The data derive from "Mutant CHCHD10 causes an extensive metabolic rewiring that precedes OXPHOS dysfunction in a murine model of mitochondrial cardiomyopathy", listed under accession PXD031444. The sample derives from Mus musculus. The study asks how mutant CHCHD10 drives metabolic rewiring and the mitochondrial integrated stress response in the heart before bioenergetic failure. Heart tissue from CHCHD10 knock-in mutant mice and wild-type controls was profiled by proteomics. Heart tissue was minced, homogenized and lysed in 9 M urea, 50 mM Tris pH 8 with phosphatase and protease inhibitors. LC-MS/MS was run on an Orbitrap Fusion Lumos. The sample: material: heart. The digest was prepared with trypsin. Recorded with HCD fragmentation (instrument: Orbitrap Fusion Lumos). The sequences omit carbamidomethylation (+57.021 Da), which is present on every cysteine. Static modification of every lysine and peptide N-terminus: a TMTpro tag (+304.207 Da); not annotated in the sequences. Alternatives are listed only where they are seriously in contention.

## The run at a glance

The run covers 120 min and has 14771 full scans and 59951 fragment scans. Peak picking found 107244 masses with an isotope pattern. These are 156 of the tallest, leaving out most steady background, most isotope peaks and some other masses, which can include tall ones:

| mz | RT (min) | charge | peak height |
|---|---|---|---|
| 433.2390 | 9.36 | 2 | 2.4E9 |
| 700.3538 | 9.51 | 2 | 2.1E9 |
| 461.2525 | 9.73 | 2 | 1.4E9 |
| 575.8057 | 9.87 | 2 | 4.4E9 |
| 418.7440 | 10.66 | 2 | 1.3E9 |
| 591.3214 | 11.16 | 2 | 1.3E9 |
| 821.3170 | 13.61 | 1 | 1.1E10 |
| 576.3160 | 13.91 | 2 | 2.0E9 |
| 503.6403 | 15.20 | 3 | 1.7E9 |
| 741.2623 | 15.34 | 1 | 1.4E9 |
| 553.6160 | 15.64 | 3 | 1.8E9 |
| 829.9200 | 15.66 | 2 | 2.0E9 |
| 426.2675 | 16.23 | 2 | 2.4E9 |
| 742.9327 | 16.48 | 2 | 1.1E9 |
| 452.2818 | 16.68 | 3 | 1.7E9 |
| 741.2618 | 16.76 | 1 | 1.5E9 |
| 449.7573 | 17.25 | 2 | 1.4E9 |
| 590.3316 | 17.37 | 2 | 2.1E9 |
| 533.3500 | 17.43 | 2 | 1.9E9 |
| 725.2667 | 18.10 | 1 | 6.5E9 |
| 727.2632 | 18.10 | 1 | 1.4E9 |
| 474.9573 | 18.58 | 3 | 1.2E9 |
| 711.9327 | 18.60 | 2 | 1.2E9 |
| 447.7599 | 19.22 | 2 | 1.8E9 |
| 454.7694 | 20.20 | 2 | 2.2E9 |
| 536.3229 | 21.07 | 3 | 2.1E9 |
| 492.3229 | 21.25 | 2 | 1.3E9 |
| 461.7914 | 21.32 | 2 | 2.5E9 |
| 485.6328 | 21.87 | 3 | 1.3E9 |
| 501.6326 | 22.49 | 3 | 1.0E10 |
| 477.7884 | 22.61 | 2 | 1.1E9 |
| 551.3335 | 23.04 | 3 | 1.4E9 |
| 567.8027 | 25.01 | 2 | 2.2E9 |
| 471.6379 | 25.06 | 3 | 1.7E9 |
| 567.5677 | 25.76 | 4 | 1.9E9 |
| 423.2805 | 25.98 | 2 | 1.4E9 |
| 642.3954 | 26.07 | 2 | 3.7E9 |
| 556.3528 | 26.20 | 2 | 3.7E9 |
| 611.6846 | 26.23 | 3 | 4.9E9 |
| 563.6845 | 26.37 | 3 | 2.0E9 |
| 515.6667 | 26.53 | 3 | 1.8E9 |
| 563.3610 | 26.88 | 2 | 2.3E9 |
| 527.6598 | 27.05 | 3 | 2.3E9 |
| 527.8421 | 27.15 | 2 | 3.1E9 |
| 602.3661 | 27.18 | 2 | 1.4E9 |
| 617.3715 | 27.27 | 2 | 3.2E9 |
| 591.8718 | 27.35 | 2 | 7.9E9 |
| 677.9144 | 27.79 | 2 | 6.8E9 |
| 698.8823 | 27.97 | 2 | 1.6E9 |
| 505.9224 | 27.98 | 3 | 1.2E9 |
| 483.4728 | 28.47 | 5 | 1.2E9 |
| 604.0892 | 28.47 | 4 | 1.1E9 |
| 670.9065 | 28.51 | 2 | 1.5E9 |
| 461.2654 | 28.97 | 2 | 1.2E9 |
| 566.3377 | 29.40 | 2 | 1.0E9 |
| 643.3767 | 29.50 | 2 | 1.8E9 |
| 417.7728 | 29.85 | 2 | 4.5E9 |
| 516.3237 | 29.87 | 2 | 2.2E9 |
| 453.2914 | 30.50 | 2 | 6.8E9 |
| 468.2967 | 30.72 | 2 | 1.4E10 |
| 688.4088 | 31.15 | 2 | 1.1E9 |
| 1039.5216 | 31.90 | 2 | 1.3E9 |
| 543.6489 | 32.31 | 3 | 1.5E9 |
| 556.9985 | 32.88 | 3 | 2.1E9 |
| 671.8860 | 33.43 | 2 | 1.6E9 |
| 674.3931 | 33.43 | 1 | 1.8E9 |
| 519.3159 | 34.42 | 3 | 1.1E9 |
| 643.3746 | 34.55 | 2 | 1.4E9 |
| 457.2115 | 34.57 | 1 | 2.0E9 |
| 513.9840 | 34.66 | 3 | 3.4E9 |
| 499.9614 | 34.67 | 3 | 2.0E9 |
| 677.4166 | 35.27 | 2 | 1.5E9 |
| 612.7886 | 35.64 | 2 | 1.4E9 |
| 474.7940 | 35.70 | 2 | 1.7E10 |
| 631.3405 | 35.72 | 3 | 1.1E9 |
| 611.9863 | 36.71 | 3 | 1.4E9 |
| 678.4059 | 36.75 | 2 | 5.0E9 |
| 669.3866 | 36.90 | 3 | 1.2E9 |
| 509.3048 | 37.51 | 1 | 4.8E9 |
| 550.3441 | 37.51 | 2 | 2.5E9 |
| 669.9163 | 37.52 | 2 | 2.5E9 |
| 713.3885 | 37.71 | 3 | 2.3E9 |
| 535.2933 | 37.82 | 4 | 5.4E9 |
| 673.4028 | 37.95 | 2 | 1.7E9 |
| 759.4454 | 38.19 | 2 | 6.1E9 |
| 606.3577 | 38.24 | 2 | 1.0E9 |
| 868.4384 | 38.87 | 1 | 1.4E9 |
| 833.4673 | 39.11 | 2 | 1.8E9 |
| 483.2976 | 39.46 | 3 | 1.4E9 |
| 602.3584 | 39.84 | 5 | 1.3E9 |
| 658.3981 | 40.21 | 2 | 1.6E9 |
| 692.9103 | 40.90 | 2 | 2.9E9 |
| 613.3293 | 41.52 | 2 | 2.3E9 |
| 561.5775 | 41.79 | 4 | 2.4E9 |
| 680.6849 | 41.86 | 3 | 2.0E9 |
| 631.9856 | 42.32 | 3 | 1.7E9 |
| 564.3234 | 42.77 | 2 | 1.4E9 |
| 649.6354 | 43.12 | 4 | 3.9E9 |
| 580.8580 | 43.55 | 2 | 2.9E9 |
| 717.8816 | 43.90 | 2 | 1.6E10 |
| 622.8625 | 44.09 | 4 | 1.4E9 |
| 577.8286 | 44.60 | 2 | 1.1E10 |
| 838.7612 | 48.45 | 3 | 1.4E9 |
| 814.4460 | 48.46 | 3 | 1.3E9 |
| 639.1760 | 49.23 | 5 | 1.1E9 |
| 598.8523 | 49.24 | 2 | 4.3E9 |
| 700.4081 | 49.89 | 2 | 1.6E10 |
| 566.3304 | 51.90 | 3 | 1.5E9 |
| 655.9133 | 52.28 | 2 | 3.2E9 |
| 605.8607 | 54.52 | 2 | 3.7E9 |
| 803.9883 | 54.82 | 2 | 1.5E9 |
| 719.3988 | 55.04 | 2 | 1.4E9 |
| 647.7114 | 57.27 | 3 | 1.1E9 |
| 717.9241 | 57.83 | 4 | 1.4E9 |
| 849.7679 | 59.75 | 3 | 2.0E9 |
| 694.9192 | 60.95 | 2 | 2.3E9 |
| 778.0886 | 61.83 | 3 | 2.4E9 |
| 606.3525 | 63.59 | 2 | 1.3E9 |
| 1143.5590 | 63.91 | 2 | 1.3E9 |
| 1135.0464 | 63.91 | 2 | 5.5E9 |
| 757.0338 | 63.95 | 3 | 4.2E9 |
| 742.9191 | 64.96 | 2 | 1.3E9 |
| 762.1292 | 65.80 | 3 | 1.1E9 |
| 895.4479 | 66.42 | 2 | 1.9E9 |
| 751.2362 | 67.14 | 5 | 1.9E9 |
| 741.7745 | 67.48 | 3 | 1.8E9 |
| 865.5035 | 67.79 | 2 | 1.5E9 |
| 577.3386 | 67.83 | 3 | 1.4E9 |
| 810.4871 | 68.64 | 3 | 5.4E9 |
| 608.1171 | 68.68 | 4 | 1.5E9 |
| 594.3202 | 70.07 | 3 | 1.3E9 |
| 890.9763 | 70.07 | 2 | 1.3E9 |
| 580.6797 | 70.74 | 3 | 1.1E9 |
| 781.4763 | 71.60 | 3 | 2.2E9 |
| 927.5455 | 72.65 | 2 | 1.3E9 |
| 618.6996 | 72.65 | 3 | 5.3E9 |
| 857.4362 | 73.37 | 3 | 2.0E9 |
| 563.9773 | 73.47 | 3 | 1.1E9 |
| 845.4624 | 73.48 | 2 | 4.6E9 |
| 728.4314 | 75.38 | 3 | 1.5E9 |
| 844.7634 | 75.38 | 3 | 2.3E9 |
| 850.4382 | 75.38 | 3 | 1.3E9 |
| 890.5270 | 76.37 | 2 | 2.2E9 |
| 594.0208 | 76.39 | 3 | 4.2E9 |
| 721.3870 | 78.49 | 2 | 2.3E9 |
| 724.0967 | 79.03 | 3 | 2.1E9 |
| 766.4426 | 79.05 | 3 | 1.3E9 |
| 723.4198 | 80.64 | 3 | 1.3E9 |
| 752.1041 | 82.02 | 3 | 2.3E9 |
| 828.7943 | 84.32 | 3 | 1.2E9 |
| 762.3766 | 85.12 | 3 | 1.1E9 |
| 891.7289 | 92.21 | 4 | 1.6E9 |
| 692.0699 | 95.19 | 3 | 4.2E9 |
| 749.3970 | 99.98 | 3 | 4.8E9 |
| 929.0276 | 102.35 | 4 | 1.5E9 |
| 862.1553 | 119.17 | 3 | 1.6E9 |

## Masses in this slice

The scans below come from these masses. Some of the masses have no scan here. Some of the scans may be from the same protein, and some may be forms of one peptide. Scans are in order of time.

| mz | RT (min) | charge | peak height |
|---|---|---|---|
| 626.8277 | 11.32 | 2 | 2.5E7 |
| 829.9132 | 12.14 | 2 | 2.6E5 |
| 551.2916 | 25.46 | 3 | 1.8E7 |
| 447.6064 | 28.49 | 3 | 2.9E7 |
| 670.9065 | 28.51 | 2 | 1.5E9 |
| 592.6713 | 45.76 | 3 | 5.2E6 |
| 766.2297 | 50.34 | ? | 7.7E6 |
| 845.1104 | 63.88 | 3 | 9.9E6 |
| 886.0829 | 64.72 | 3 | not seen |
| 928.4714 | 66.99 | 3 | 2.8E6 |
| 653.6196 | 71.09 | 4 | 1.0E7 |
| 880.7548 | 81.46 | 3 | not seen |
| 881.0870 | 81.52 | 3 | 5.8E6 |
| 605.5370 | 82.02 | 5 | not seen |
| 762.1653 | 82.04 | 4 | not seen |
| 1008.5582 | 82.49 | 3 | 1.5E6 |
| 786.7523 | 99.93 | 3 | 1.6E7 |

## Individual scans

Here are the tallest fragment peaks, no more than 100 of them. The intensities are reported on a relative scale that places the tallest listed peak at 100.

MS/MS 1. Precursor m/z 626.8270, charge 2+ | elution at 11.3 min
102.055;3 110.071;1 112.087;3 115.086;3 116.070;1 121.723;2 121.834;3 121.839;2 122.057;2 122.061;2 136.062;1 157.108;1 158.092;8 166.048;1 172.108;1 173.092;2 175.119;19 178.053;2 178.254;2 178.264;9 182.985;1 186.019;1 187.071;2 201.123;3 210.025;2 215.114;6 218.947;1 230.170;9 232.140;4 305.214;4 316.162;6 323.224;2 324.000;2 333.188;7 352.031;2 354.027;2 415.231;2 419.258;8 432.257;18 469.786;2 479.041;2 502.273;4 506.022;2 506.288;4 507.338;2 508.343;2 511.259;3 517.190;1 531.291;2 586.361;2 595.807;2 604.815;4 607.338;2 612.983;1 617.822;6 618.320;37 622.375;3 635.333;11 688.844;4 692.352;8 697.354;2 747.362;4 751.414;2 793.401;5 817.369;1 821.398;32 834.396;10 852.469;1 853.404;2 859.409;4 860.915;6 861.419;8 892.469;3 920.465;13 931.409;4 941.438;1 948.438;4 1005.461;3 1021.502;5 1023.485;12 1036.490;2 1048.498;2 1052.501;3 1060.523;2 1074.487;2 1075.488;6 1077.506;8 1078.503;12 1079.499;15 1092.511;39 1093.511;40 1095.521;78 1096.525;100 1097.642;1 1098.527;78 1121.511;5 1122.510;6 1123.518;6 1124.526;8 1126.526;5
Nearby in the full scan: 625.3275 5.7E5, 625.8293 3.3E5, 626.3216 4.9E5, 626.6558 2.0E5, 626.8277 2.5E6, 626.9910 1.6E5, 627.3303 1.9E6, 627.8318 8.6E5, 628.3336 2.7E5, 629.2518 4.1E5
Assignments:
immonium E	102.055
immonium R-NH3	112.087
y1-H2O	157.108
y1-NH3	158.092
y1	175.119
y2-NH3	215.114
y2	232.140
cleaved tag	305.214
y3-NH3	316.162
y3	333.188
y4-NH3	415.231
b1	419.258
y4	432.257
b2	506.288
a3	607.338
p-H2O++	617.822
y6	618.320
b3	635.333
b4	692.352
y7	747.362
a5	793.401
y8-NH3	817.369
b5	821.398
y8	834.396
a6	892.469
b6	920.465
b7	1021.502
b8-H2O	1060.523
Hits: {"NSEGEVTGR": "99%"}

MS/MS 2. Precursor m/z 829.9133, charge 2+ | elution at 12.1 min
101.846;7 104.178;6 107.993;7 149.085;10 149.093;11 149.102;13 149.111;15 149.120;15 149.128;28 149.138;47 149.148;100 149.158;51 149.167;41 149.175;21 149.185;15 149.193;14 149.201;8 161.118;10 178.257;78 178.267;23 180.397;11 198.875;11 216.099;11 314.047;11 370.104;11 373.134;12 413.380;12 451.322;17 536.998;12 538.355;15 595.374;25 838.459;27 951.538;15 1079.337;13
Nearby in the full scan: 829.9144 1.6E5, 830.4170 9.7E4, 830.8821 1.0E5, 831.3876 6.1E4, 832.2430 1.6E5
Assignments: no assignments
Hits: unidentified

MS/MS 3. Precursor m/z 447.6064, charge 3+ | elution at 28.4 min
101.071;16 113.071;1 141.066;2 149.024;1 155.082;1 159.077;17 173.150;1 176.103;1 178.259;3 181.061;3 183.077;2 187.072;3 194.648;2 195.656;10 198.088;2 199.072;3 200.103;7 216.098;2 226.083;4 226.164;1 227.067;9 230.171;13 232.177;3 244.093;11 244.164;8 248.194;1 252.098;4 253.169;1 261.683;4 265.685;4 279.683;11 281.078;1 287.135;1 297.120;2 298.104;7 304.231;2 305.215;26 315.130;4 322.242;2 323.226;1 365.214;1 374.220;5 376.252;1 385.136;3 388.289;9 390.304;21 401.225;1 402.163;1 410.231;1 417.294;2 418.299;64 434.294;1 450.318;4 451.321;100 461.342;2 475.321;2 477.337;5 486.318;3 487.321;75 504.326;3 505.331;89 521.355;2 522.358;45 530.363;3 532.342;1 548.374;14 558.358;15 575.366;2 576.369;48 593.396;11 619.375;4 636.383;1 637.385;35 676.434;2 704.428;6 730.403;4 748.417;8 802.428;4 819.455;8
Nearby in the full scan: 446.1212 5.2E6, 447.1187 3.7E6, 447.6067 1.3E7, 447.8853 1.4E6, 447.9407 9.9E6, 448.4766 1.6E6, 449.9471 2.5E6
Assignments:
immonium Q	101.071
internal-SA-H2O	141.066
internal-SA	159.077
internal-DA	187.072
internal-AQ	200.103
internal-QD-CO	216.098
y1++	226.164
internal-QD	244.093
y2-NH3++	253.169
y2++	261.683
internal-SAQ	287.135
cleaved tag	305.215
internal-AQD	315.130
y4-H2O++	374.220
a1	390.304
internal-SAQD	402.163
y5-NH3++	410.231
b1	418.299
y1-NH3	434.294
y1	451.321
a2	477.337
b2-H2O	487.321
b2	505.331
y2	522.358
a3	548.374
b3-H2O	558.358
b3	576.369
y3-H2O	619.375
y3	637.385
a4	676.434
b4	704.428
y4-NH3	748.417
b5-NH3	802.428
b5	819.455
Hits: {"ISAQDAK": "98%"}

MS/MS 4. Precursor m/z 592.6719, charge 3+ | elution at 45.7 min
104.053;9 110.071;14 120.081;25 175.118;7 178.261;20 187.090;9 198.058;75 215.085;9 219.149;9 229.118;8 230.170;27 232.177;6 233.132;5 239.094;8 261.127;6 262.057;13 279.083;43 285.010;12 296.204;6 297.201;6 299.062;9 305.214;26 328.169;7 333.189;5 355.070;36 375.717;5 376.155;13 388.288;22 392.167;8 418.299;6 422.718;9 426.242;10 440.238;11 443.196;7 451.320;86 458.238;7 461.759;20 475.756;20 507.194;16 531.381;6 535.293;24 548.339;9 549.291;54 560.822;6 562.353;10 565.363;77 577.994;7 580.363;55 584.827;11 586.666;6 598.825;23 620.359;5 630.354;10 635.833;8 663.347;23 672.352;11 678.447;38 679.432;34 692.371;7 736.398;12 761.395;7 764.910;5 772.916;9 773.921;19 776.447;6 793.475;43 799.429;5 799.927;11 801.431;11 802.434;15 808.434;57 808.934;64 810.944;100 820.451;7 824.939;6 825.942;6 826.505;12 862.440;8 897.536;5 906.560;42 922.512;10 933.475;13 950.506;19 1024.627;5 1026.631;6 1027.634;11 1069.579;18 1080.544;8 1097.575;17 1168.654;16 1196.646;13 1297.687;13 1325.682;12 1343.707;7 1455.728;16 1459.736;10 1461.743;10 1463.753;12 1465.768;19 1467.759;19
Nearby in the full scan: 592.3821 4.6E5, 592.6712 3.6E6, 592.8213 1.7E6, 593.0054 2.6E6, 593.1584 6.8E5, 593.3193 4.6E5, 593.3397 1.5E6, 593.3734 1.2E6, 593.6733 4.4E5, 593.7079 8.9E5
Assignments:
immonium M	104.053
immonium F	120.081
cleaved tag	305.214
b5++	440.238
y1	451.320
b6++	475.756
b7++	549.291
y2-H2O	562.353
y2	580.363
y8-H2O++	584.827
p-H2O+++	586.666
b8++	598.825
b3-NH3	630.354
b9++	663.347
y3	679.432
b4-NH3	761.395
y4	826.505
b5-NH3	862.440
y5	897.536
a6	922.512
b6-NH3	933.475
b6	950.506
a7	1069.579
b7-NH3	1080.544
b7	1097.575
a8	1168.654
b8	1196.646
y9-H2O	1297.687
b9	1325.682
Hits: {"REGMTAFVEK": "99%"}

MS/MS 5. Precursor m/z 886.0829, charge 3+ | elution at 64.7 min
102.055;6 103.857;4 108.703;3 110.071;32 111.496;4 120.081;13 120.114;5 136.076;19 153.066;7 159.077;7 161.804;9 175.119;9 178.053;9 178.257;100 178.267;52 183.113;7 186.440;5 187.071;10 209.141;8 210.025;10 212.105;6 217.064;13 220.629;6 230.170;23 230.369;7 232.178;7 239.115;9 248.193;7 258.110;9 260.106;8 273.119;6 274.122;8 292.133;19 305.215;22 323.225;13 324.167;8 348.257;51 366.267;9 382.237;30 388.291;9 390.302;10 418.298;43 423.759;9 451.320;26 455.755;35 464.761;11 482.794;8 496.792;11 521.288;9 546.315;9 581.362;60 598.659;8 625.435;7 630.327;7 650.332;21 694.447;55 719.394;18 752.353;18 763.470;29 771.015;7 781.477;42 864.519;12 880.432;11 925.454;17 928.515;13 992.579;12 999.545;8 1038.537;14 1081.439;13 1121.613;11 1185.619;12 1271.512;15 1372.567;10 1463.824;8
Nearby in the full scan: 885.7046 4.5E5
Assignments:
immonium E	102.055
immonium H	110.071
immonium Y	136.076
internal-AGE	258.110
y2-H2O	274.122
y2	292.133
cleaved tag	305.215
internal-SHV	324.167
a1	390.302
b1	418.298
b2	581.362
b3	694.447
y6	752.353
b4-H2O	763.470
b4	781.477
b5-CH4SO	864.519
b5	928.515
b7-CH4SO	992.579
b6	999.545
b8-CH4SO	1121.613
b8	1185.619
y10	1271.512
y11	1372.567
Hits: {"LYLSM[+15.9949]AGEVTTCEEHSHVCL": "99%"}

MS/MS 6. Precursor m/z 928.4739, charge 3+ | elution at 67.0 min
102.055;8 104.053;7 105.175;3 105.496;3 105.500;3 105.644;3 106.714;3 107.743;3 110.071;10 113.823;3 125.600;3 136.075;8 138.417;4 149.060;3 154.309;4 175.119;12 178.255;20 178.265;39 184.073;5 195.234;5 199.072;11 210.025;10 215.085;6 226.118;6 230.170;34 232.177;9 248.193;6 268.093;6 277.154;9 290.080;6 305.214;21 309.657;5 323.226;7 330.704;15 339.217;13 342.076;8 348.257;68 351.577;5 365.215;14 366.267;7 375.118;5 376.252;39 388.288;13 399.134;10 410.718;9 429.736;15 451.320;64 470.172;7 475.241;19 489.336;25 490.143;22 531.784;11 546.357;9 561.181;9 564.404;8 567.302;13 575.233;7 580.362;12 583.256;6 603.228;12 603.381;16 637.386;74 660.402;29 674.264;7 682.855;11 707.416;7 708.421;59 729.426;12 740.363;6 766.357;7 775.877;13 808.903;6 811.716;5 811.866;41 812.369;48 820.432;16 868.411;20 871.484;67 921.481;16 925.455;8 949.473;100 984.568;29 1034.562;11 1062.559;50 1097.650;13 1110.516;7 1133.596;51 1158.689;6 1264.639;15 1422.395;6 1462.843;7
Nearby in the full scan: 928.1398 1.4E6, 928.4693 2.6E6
Assignments:
immonium E	102.055
immonium M	104.053
immonium Y	136.075
internal-IY	277.154
internal-CE	290.080
cleaved tag	305.214
a1	348.257
b1	376.252
y1	451.320
b2	489.336
b3	546.357
y2	580.362
b4	603.381
y3	637.386
b5	660.402
y4	708.421
b6	820.432
y5	871.484
a7	921.481
b7	949.473
y6	984.568
a8	1034.562
b8	1062.559
y7	1097.650
y17-H2O++	1110.516
b9	1133.596
b10	1264.639
Hits: {"ALGGGCELAMM[+15.9949]CDIIYAGEK": "90%"}

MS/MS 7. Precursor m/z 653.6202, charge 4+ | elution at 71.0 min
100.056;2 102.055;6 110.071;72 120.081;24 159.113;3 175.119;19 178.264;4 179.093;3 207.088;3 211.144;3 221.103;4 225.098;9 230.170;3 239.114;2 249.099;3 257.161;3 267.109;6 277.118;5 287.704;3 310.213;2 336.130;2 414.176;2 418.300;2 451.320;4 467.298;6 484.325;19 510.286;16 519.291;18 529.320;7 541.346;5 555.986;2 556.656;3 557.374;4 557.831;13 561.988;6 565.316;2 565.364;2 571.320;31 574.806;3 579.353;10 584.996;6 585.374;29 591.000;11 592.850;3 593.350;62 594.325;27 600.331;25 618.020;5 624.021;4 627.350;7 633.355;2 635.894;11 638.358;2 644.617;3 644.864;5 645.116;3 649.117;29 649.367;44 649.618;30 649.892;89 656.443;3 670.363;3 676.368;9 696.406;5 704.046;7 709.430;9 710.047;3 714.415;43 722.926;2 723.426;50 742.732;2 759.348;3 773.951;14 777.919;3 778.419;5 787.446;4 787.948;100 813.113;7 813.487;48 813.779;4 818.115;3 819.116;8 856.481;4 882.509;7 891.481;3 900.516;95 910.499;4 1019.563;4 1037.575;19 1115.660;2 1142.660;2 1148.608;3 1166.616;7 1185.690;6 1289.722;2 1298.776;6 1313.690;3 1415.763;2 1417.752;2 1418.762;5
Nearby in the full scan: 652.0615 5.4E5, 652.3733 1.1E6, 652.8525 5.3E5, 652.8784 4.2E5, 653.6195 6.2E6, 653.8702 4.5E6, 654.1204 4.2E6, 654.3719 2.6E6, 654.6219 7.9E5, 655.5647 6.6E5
Assignments:
immonium E	102.055
immonium H	110.071
immonium F	120.081
y1	175.119
internal-HS-H2O	207.088
internal-PL	211.144
internal-HS	225.098
internal-EH-CO	239.114
internal-EH-H2O	249.099
y2-NH3	257.161
internal-EH	267.109
internal-FE	277.118
b2++	287.704
internal-PLV	310.213
internal-FEH	414.176
b1	418.300
y4-NH3	467.298
y4	484.325
y9-H2O++	510.286
y9++	519.291
b7++	529.320
b2-NH3	557.374
b8++	557.831
b13+++	571.320
y10-H2O++	574.806
y5	585.374
b9++	593.350
b14+++	600.331
b15+++	633.355
p-H2O++++	649.117
p-NH3++++	649.367
p-NH3++++ isotope	649.618
b10++	649.892
b3-NH3	656.443
b16+++	676.368
y6-H2O	696.406
b17+++	710.047
y6	714.415
b11++	723.426
y14++	777.919
y14++ isotope	778.419
b12++	787.948
b20+++	813.113
y7	813.487
b13++	856.481
y8-H2O	882.509
b14-NH3++	891.481
y8	900.516
y9-H2O	1019.563
y9	1037.575
y10-H2O	1148.608
y10	1166.616
b9	1185.690
b10	1298.776
y11	1313.690
Hits: {"LRVTGPEGALFEHSVETPLVR": "99%"}

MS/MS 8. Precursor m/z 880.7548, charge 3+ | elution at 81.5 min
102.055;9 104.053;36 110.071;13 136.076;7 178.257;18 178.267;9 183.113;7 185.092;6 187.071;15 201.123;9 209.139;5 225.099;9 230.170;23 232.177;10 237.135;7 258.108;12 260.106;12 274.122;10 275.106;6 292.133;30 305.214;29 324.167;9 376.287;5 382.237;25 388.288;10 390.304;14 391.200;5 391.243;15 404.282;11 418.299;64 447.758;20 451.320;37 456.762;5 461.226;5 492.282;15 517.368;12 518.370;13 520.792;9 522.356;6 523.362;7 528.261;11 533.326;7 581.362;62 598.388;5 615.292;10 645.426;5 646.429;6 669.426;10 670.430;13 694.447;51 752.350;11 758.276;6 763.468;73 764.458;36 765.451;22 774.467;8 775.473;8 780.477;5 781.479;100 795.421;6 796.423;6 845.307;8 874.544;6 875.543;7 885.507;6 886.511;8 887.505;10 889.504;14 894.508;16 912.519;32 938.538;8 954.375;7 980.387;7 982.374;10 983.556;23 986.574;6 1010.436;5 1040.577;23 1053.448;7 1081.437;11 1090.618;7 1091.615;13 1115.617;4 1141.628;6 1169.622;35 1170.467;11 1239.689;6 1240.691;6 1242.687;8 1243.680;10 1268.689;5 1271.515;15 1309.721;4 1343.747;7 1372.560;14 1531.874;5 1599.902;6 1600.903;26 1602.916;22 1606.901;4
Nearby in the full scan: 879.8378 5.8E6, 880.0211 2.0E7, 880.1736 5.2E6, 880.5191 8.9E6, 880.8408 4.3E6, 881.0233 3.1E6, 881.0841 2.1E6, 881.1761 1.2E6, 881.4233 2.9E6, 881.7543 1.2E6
Relative to scan 5, this peptide measures about 15.98 Da lighter. The peaks in common include scan 5's b1, b2, b3, b4, y2, y6, y10 and y11. Moved by the same mass: that scan's b5 to 912.519, b6 to 983.556, b8 to 1169.622.
Assignments:
immonium E	102.055
immonium M	104.053
immonium H	110.071
immonium Y	136.076
internal-LS-H2O	183.113
internal-GE	187.071
internal-LS	201.123
internal-HV-CO	209.139
internal-HS	225.099
internal-HV	237.135
internal-AGE	258.108
internal-VC	260.106
y2-H2O	274.122
y2	292.133
cleaved tag	305.214
internal-SHV	324.167
a1	390.304
y3	391.200
b1	418.299
internal-HSHV	461.226
y4	528.261
b2	581.362
y5	615.292
b3	694.447
y6	752.350
b4-H2O	763.468
b4	781.479
b5-H2O	894.508
b5	912.519
b6	983.556
y8	1010.436
b7	1040.577
a8	1141.628
b8	1169.622
y9	1170.467
a9	1240.691
b9	1268.689
y10	1271.515
y11	1372.560
Hits: {"LYLSMAGEVTTCEEHSHVCL": "99%"}

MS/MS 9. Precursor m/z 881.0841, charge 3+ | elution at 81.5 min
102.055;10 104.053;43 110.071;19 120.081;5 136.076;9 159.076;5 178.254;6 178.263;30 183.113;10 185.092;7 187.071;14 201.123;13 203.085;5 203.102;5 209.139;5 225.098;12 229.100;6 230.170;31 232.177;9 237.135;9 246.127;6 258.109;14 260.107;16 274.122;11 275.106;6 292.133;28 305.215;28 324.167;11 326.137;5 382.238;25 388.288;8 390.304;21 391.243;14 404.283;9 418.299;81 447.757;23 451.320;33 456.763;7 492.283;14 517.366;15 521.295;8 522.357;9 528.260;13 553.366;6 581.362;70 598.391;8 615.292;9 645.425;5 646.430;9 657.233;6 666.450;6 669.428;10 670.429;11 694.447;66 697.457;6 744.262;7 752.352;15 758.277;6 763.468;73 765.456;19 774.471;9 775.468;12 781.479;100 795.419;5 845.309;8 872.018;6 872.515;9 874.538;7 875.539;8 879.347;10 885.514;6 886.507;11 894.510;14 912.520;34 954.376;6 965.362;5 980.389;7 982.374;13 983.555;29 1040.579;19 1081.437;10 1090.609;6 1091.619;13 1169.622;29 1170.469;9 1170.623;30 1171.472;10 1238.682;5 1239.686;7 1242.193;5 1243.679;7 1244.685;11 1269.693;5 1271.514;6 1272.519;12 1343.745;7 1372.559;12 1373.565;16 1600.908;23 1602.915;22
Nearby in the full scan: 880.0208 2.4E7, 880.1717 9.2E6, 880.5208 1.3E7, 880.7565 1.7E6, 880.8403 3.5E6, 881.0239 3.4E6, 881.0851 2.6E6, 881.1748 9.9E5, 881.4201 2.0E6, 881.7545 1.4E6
Assignments:
immonium E	102.055
immonium M	104.053
immonium H	110.071
immonium Y	136.076
internal-GE-CO	159.076
internal-LS-H2O	183.113
internal-TT-H2O	185.092
internal-GE	187.071
internal-LS	201.123
internal-MA	203.085
internal-TT	203.102
internal-HV-CO	209.139
internal-HS	225.098
internal-HV	237.135
internal-AGE	258.109
internal-VC	260.107
y2-H2O	274.122
y2	292.133
cleaved tag	305.215
internal-SHV	324.167
a1	390.304
b1	418.299
y4	528.260
a2	553.366
b2	581.362
y5	615.292
a3	666.450
b3	694.447
y6	752.352
b4-H2O	763.468
b4	781.479
b5-H2O	894.510
b5	912.520
b6	983.555
b7	1040.579
b8	1169.622
y9	1170.469
b8 isotope	1170.623
y9 isotope	1171.472
y10	1271.514
y10 isotope	1272.519
y11	1372.559
y11 isotope	1373.565
Hits: {"LYLSMAGEVTTCEEHSHVCL isolated at M+1": "99%"}

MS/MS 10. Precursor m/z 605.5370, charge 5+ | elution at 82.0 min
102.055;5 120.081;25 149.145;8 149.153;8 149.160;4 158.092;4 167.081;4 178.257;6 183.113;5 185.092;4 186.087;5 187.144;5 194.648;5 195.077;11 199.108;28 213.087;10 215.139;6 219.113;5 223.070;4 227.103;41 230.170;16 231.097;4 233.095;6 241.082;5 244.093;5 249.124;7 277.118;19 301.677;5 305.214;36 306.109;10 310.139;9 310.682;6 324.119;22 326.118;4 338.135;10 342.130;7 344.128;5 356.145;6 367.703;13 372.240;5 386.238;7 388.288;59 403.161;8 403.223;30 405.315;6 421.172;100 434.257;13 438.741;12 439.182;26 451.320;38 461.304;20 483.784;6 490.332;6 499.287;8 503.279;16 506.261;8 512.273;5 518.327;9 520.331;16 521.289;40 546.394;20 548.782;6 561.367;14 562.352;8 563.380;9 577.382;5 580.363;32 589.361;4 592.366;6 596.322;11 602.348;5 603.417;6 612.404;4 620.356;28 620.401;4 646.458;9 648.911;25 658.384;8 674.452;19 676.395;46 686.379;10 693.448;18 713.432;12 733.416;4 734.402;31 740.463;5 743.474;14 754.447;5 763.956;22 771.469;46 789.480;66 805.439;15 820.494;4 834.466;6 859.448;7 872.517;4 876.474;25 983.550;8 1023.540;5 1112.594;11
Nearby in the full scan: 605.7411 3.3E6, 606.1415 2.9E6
Assignments:
immonium E	102.055
immonium F	120.081
cleaved tag	305.214
b1	434.257
y1	451.320
b2-H2O	503.279
b2	521.289
y2-H2O	562.352
y4++	563.380
y2	580.363
a3	592.366
b3-H2O	602.348
b3	620.356
y5++	620.401
y6++	648.911
y3	693.448
y7++	713.432
internal-EGNK	733.416
b4	734.402
y8++	763.956
internal-NKLE	789.480
b5	805.439
y9++	820.494
b6-NH3	859.448
b6	876.474
b7	1023.540
Hits: {"ESVNAAFEMTLTEGNKLEK": "99%"}

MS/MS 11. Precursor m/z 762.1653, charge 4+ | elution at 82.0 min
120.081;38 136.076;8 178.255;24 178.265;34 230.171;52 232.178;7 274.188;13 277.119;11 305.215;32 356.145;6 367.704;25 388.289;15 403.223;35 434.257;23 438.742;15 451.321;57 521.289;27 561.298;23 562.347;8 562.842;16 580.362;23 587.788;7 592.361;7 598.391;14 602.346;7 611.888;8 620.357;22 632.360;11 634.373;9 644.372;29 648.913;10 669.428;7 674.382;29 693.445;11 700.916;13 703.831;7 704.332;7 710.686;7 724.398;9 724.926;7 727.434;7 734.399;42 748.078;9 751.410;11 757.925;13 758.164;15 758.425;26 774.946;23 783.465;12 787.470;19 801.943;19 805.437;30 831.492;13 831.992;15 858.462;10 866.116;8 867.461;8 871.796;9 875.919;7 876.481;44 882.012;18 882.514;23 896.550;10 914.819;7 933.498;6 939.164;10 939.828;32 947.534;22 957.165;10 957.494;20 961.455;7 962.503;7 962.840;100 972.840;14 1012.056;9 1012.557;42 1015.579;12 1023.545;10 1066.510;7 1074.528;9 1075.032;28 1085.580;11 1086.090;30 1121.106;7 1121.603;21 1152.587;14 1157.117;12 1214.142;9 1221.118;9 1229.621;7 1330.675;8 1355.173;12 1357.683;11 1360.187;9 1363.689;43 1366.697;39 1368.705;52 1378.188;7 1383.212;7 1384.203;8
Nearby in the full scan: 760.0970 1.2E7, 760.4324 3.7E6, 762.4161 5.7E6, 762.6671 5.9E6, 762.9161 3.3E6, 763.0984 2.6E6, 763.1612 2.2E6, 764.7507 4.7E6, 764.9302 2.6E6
Compared with scan 10, the neutral mass is about 21.98 Da heavier. The peaks in common include scan 10's b4, b5, b6, b7, y1, y2, y3 and y6++. Moved by the same mass, divided by the ion's charge: scan 10's y8++ to 774.946, y9++ to 831.492.
Assignments:
immonium F	120.081
cleaved tag	305.215
b1	434.257
y1	451.321
b2	521.289
y2-H2O	562.347
y2	580.362
a3	592.361
b3-H2O	602.346
y5-NH3++	611.888
b3	620.357
y6++	648.913
y3	693.445
b4	734.399
y8++	774.946
b5	805.437
y9++	831.492
y9++ isotope	831.992
b6-H2O	858.462
b6	876.481
y10++	882.012
y10++ isotope	882.514
y11++	947.534
y12++	1012.056
b7	1023.545
y13++	1085.580
y14++	1121.106
b8	1152.587
Hits: {"ESVNAAFEMTLTEGNKLEK + a sodium ion in place of a proton (+21.982 Da) (site open)": "90%"}

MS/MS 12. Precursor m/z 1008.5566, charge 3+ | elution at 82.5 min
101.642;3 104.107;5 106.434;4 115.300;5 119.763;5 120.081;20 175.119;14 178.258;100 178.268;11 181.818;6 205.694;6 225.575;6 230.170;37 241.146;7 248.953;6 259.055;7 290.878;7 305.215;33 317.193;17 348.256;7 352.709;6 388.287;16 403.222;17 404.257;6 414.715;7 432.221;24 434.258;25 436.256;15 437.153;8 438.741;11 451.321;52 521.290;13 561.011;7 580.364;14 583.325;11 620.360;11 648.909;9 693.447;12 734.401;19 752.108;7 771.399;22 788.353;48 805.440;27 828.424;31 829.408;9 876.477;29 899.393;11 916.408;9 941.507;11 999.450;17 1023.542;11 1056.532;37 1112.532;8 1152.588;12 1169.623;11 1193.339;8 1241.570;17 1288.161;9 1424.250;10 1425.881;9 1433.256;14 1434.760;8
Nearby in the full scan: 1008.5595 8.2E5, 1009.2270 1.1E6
Same neutral mass as scan 10, at another charge. The peaks in common include scan 10's b4, b5, b6, b7, y1, y2, y3 and y6++.
Assignments:
immonium F	120.081
cleaved tag	305.215
b1	434.258
y1	451.321
b2	521.290
y2	580.364
b3	620.360
y6++	648.909
y3	693.447
b4	734.401
b5	805.440
b6	876.477
b7	1023.542
b8	1152.588
Hits: {"ESVNAAFEMTLTEGNKLEK": "99%"}

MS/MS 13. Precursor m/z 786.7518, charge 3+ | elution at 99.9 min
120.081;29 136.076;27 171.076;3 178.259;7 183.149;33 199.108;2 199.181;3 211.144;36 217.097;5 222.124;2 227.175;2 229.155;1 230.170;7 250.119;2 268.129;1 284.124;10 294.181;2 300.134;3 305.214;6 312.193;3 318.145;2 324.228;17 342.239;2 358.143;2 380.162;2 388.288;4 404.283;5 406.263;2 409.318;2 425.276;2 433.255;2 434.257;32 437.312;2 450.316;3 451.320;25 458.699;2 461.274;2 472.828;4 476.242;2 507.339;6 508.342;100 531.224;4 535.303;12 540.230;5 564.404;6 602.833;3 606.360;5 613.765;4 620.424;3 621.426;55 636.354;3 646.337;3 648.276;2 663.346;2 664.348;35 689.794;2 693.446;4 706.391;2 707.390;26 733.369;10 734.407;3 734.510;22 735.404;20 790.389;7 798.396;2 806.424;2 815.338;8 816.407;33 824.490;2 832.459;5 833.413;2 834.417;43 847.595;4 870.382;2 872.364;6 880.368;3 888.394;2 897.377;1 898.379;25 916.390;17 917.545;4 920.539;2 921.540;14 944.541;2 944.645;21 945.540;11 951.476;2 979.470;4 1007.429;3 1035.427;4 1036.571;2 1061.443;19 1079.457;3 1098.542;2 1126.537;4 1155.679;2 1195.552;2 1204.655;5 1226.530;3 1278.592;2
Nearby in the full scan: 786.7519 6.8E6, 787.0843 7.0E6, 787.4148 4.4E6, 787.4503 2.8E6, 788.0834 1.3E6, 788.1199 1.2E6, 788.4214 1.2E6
Assignments: no assignments
Hits: not identified
Seems to contain ions of: VMAEPIPLPADPMELK, 3+, precursor 787.12. Ions: y1 451.320, y2 564.404, b3 606.360, y3 693.446, b4 735.404, y4 824.490, b5 832.459, y5 921.540, b6 945.540, y6 1036.571, b8 1155.679, y8 1204.655

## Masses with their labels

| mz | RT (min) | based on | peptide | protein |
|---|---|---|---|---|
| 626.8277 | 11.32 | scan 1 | NSEGEVTGR | Sgcg |
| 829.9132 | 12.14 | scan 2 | no label | - |
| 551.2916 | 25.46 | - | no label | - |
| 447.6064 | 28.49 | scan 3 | ISAQDAK | Echs1 |
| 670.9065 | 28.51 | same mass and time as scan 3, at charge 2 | ISAQDAK | Echs1 |
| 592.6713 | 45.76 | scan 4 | REGMTAFVEK | Echs1 |
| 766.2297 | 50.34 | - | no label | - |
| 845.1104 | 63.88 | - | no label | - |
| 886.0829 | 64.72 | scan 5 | LYLSM[+15.9949]AGEVTTCEEHSHVCL | Sgcg |
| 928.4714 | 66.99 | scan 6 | ALGGGCELAMM[+15.9949]CDIIYAGEK | Echs1 |
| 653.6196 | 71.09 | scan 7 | LRVTGPEGALFEHSVETPLVR | Sgcg |
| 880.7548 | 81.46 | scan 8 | LYLSMAGEVTTCEEHSHVCL | Sgcg |
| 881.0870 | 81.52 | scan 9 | LYLSMAGEVTTCEEHSHVCL isolated at M+1 | Sgcg |
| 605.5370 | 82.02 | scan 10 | ESVNAAFEMTLTEGNKLEK | Echs1 |
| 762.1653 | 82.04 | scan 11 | ESVNAAFEMTLTEGNKLEK and a sodium ion in place of a proton (+21.982 Da), position not fixed by the fragments | Echs1 |
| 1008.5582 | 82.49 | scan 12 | ESVNAAFEMTLTEGNKLEK | Echs1 |
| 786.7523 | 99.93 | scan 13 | no label | - |

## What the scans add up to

- Scans 1, 5, 7, 8 and 9: 3 peptides of Gamma-sarcoglycan (Sgcg, P82348). These scans cover residues 117-125, 165-185 and 272-291 of its 291 residues.
- Scans 3, 4, 6, 10, 11 and 12: 4 peptides of Enoyl-CoA hydratase, mitochondrial (Echs1, Q8BH95). These scans cover residues 138-157, 198-204, 242-260 and 273-282 of its 290 residues.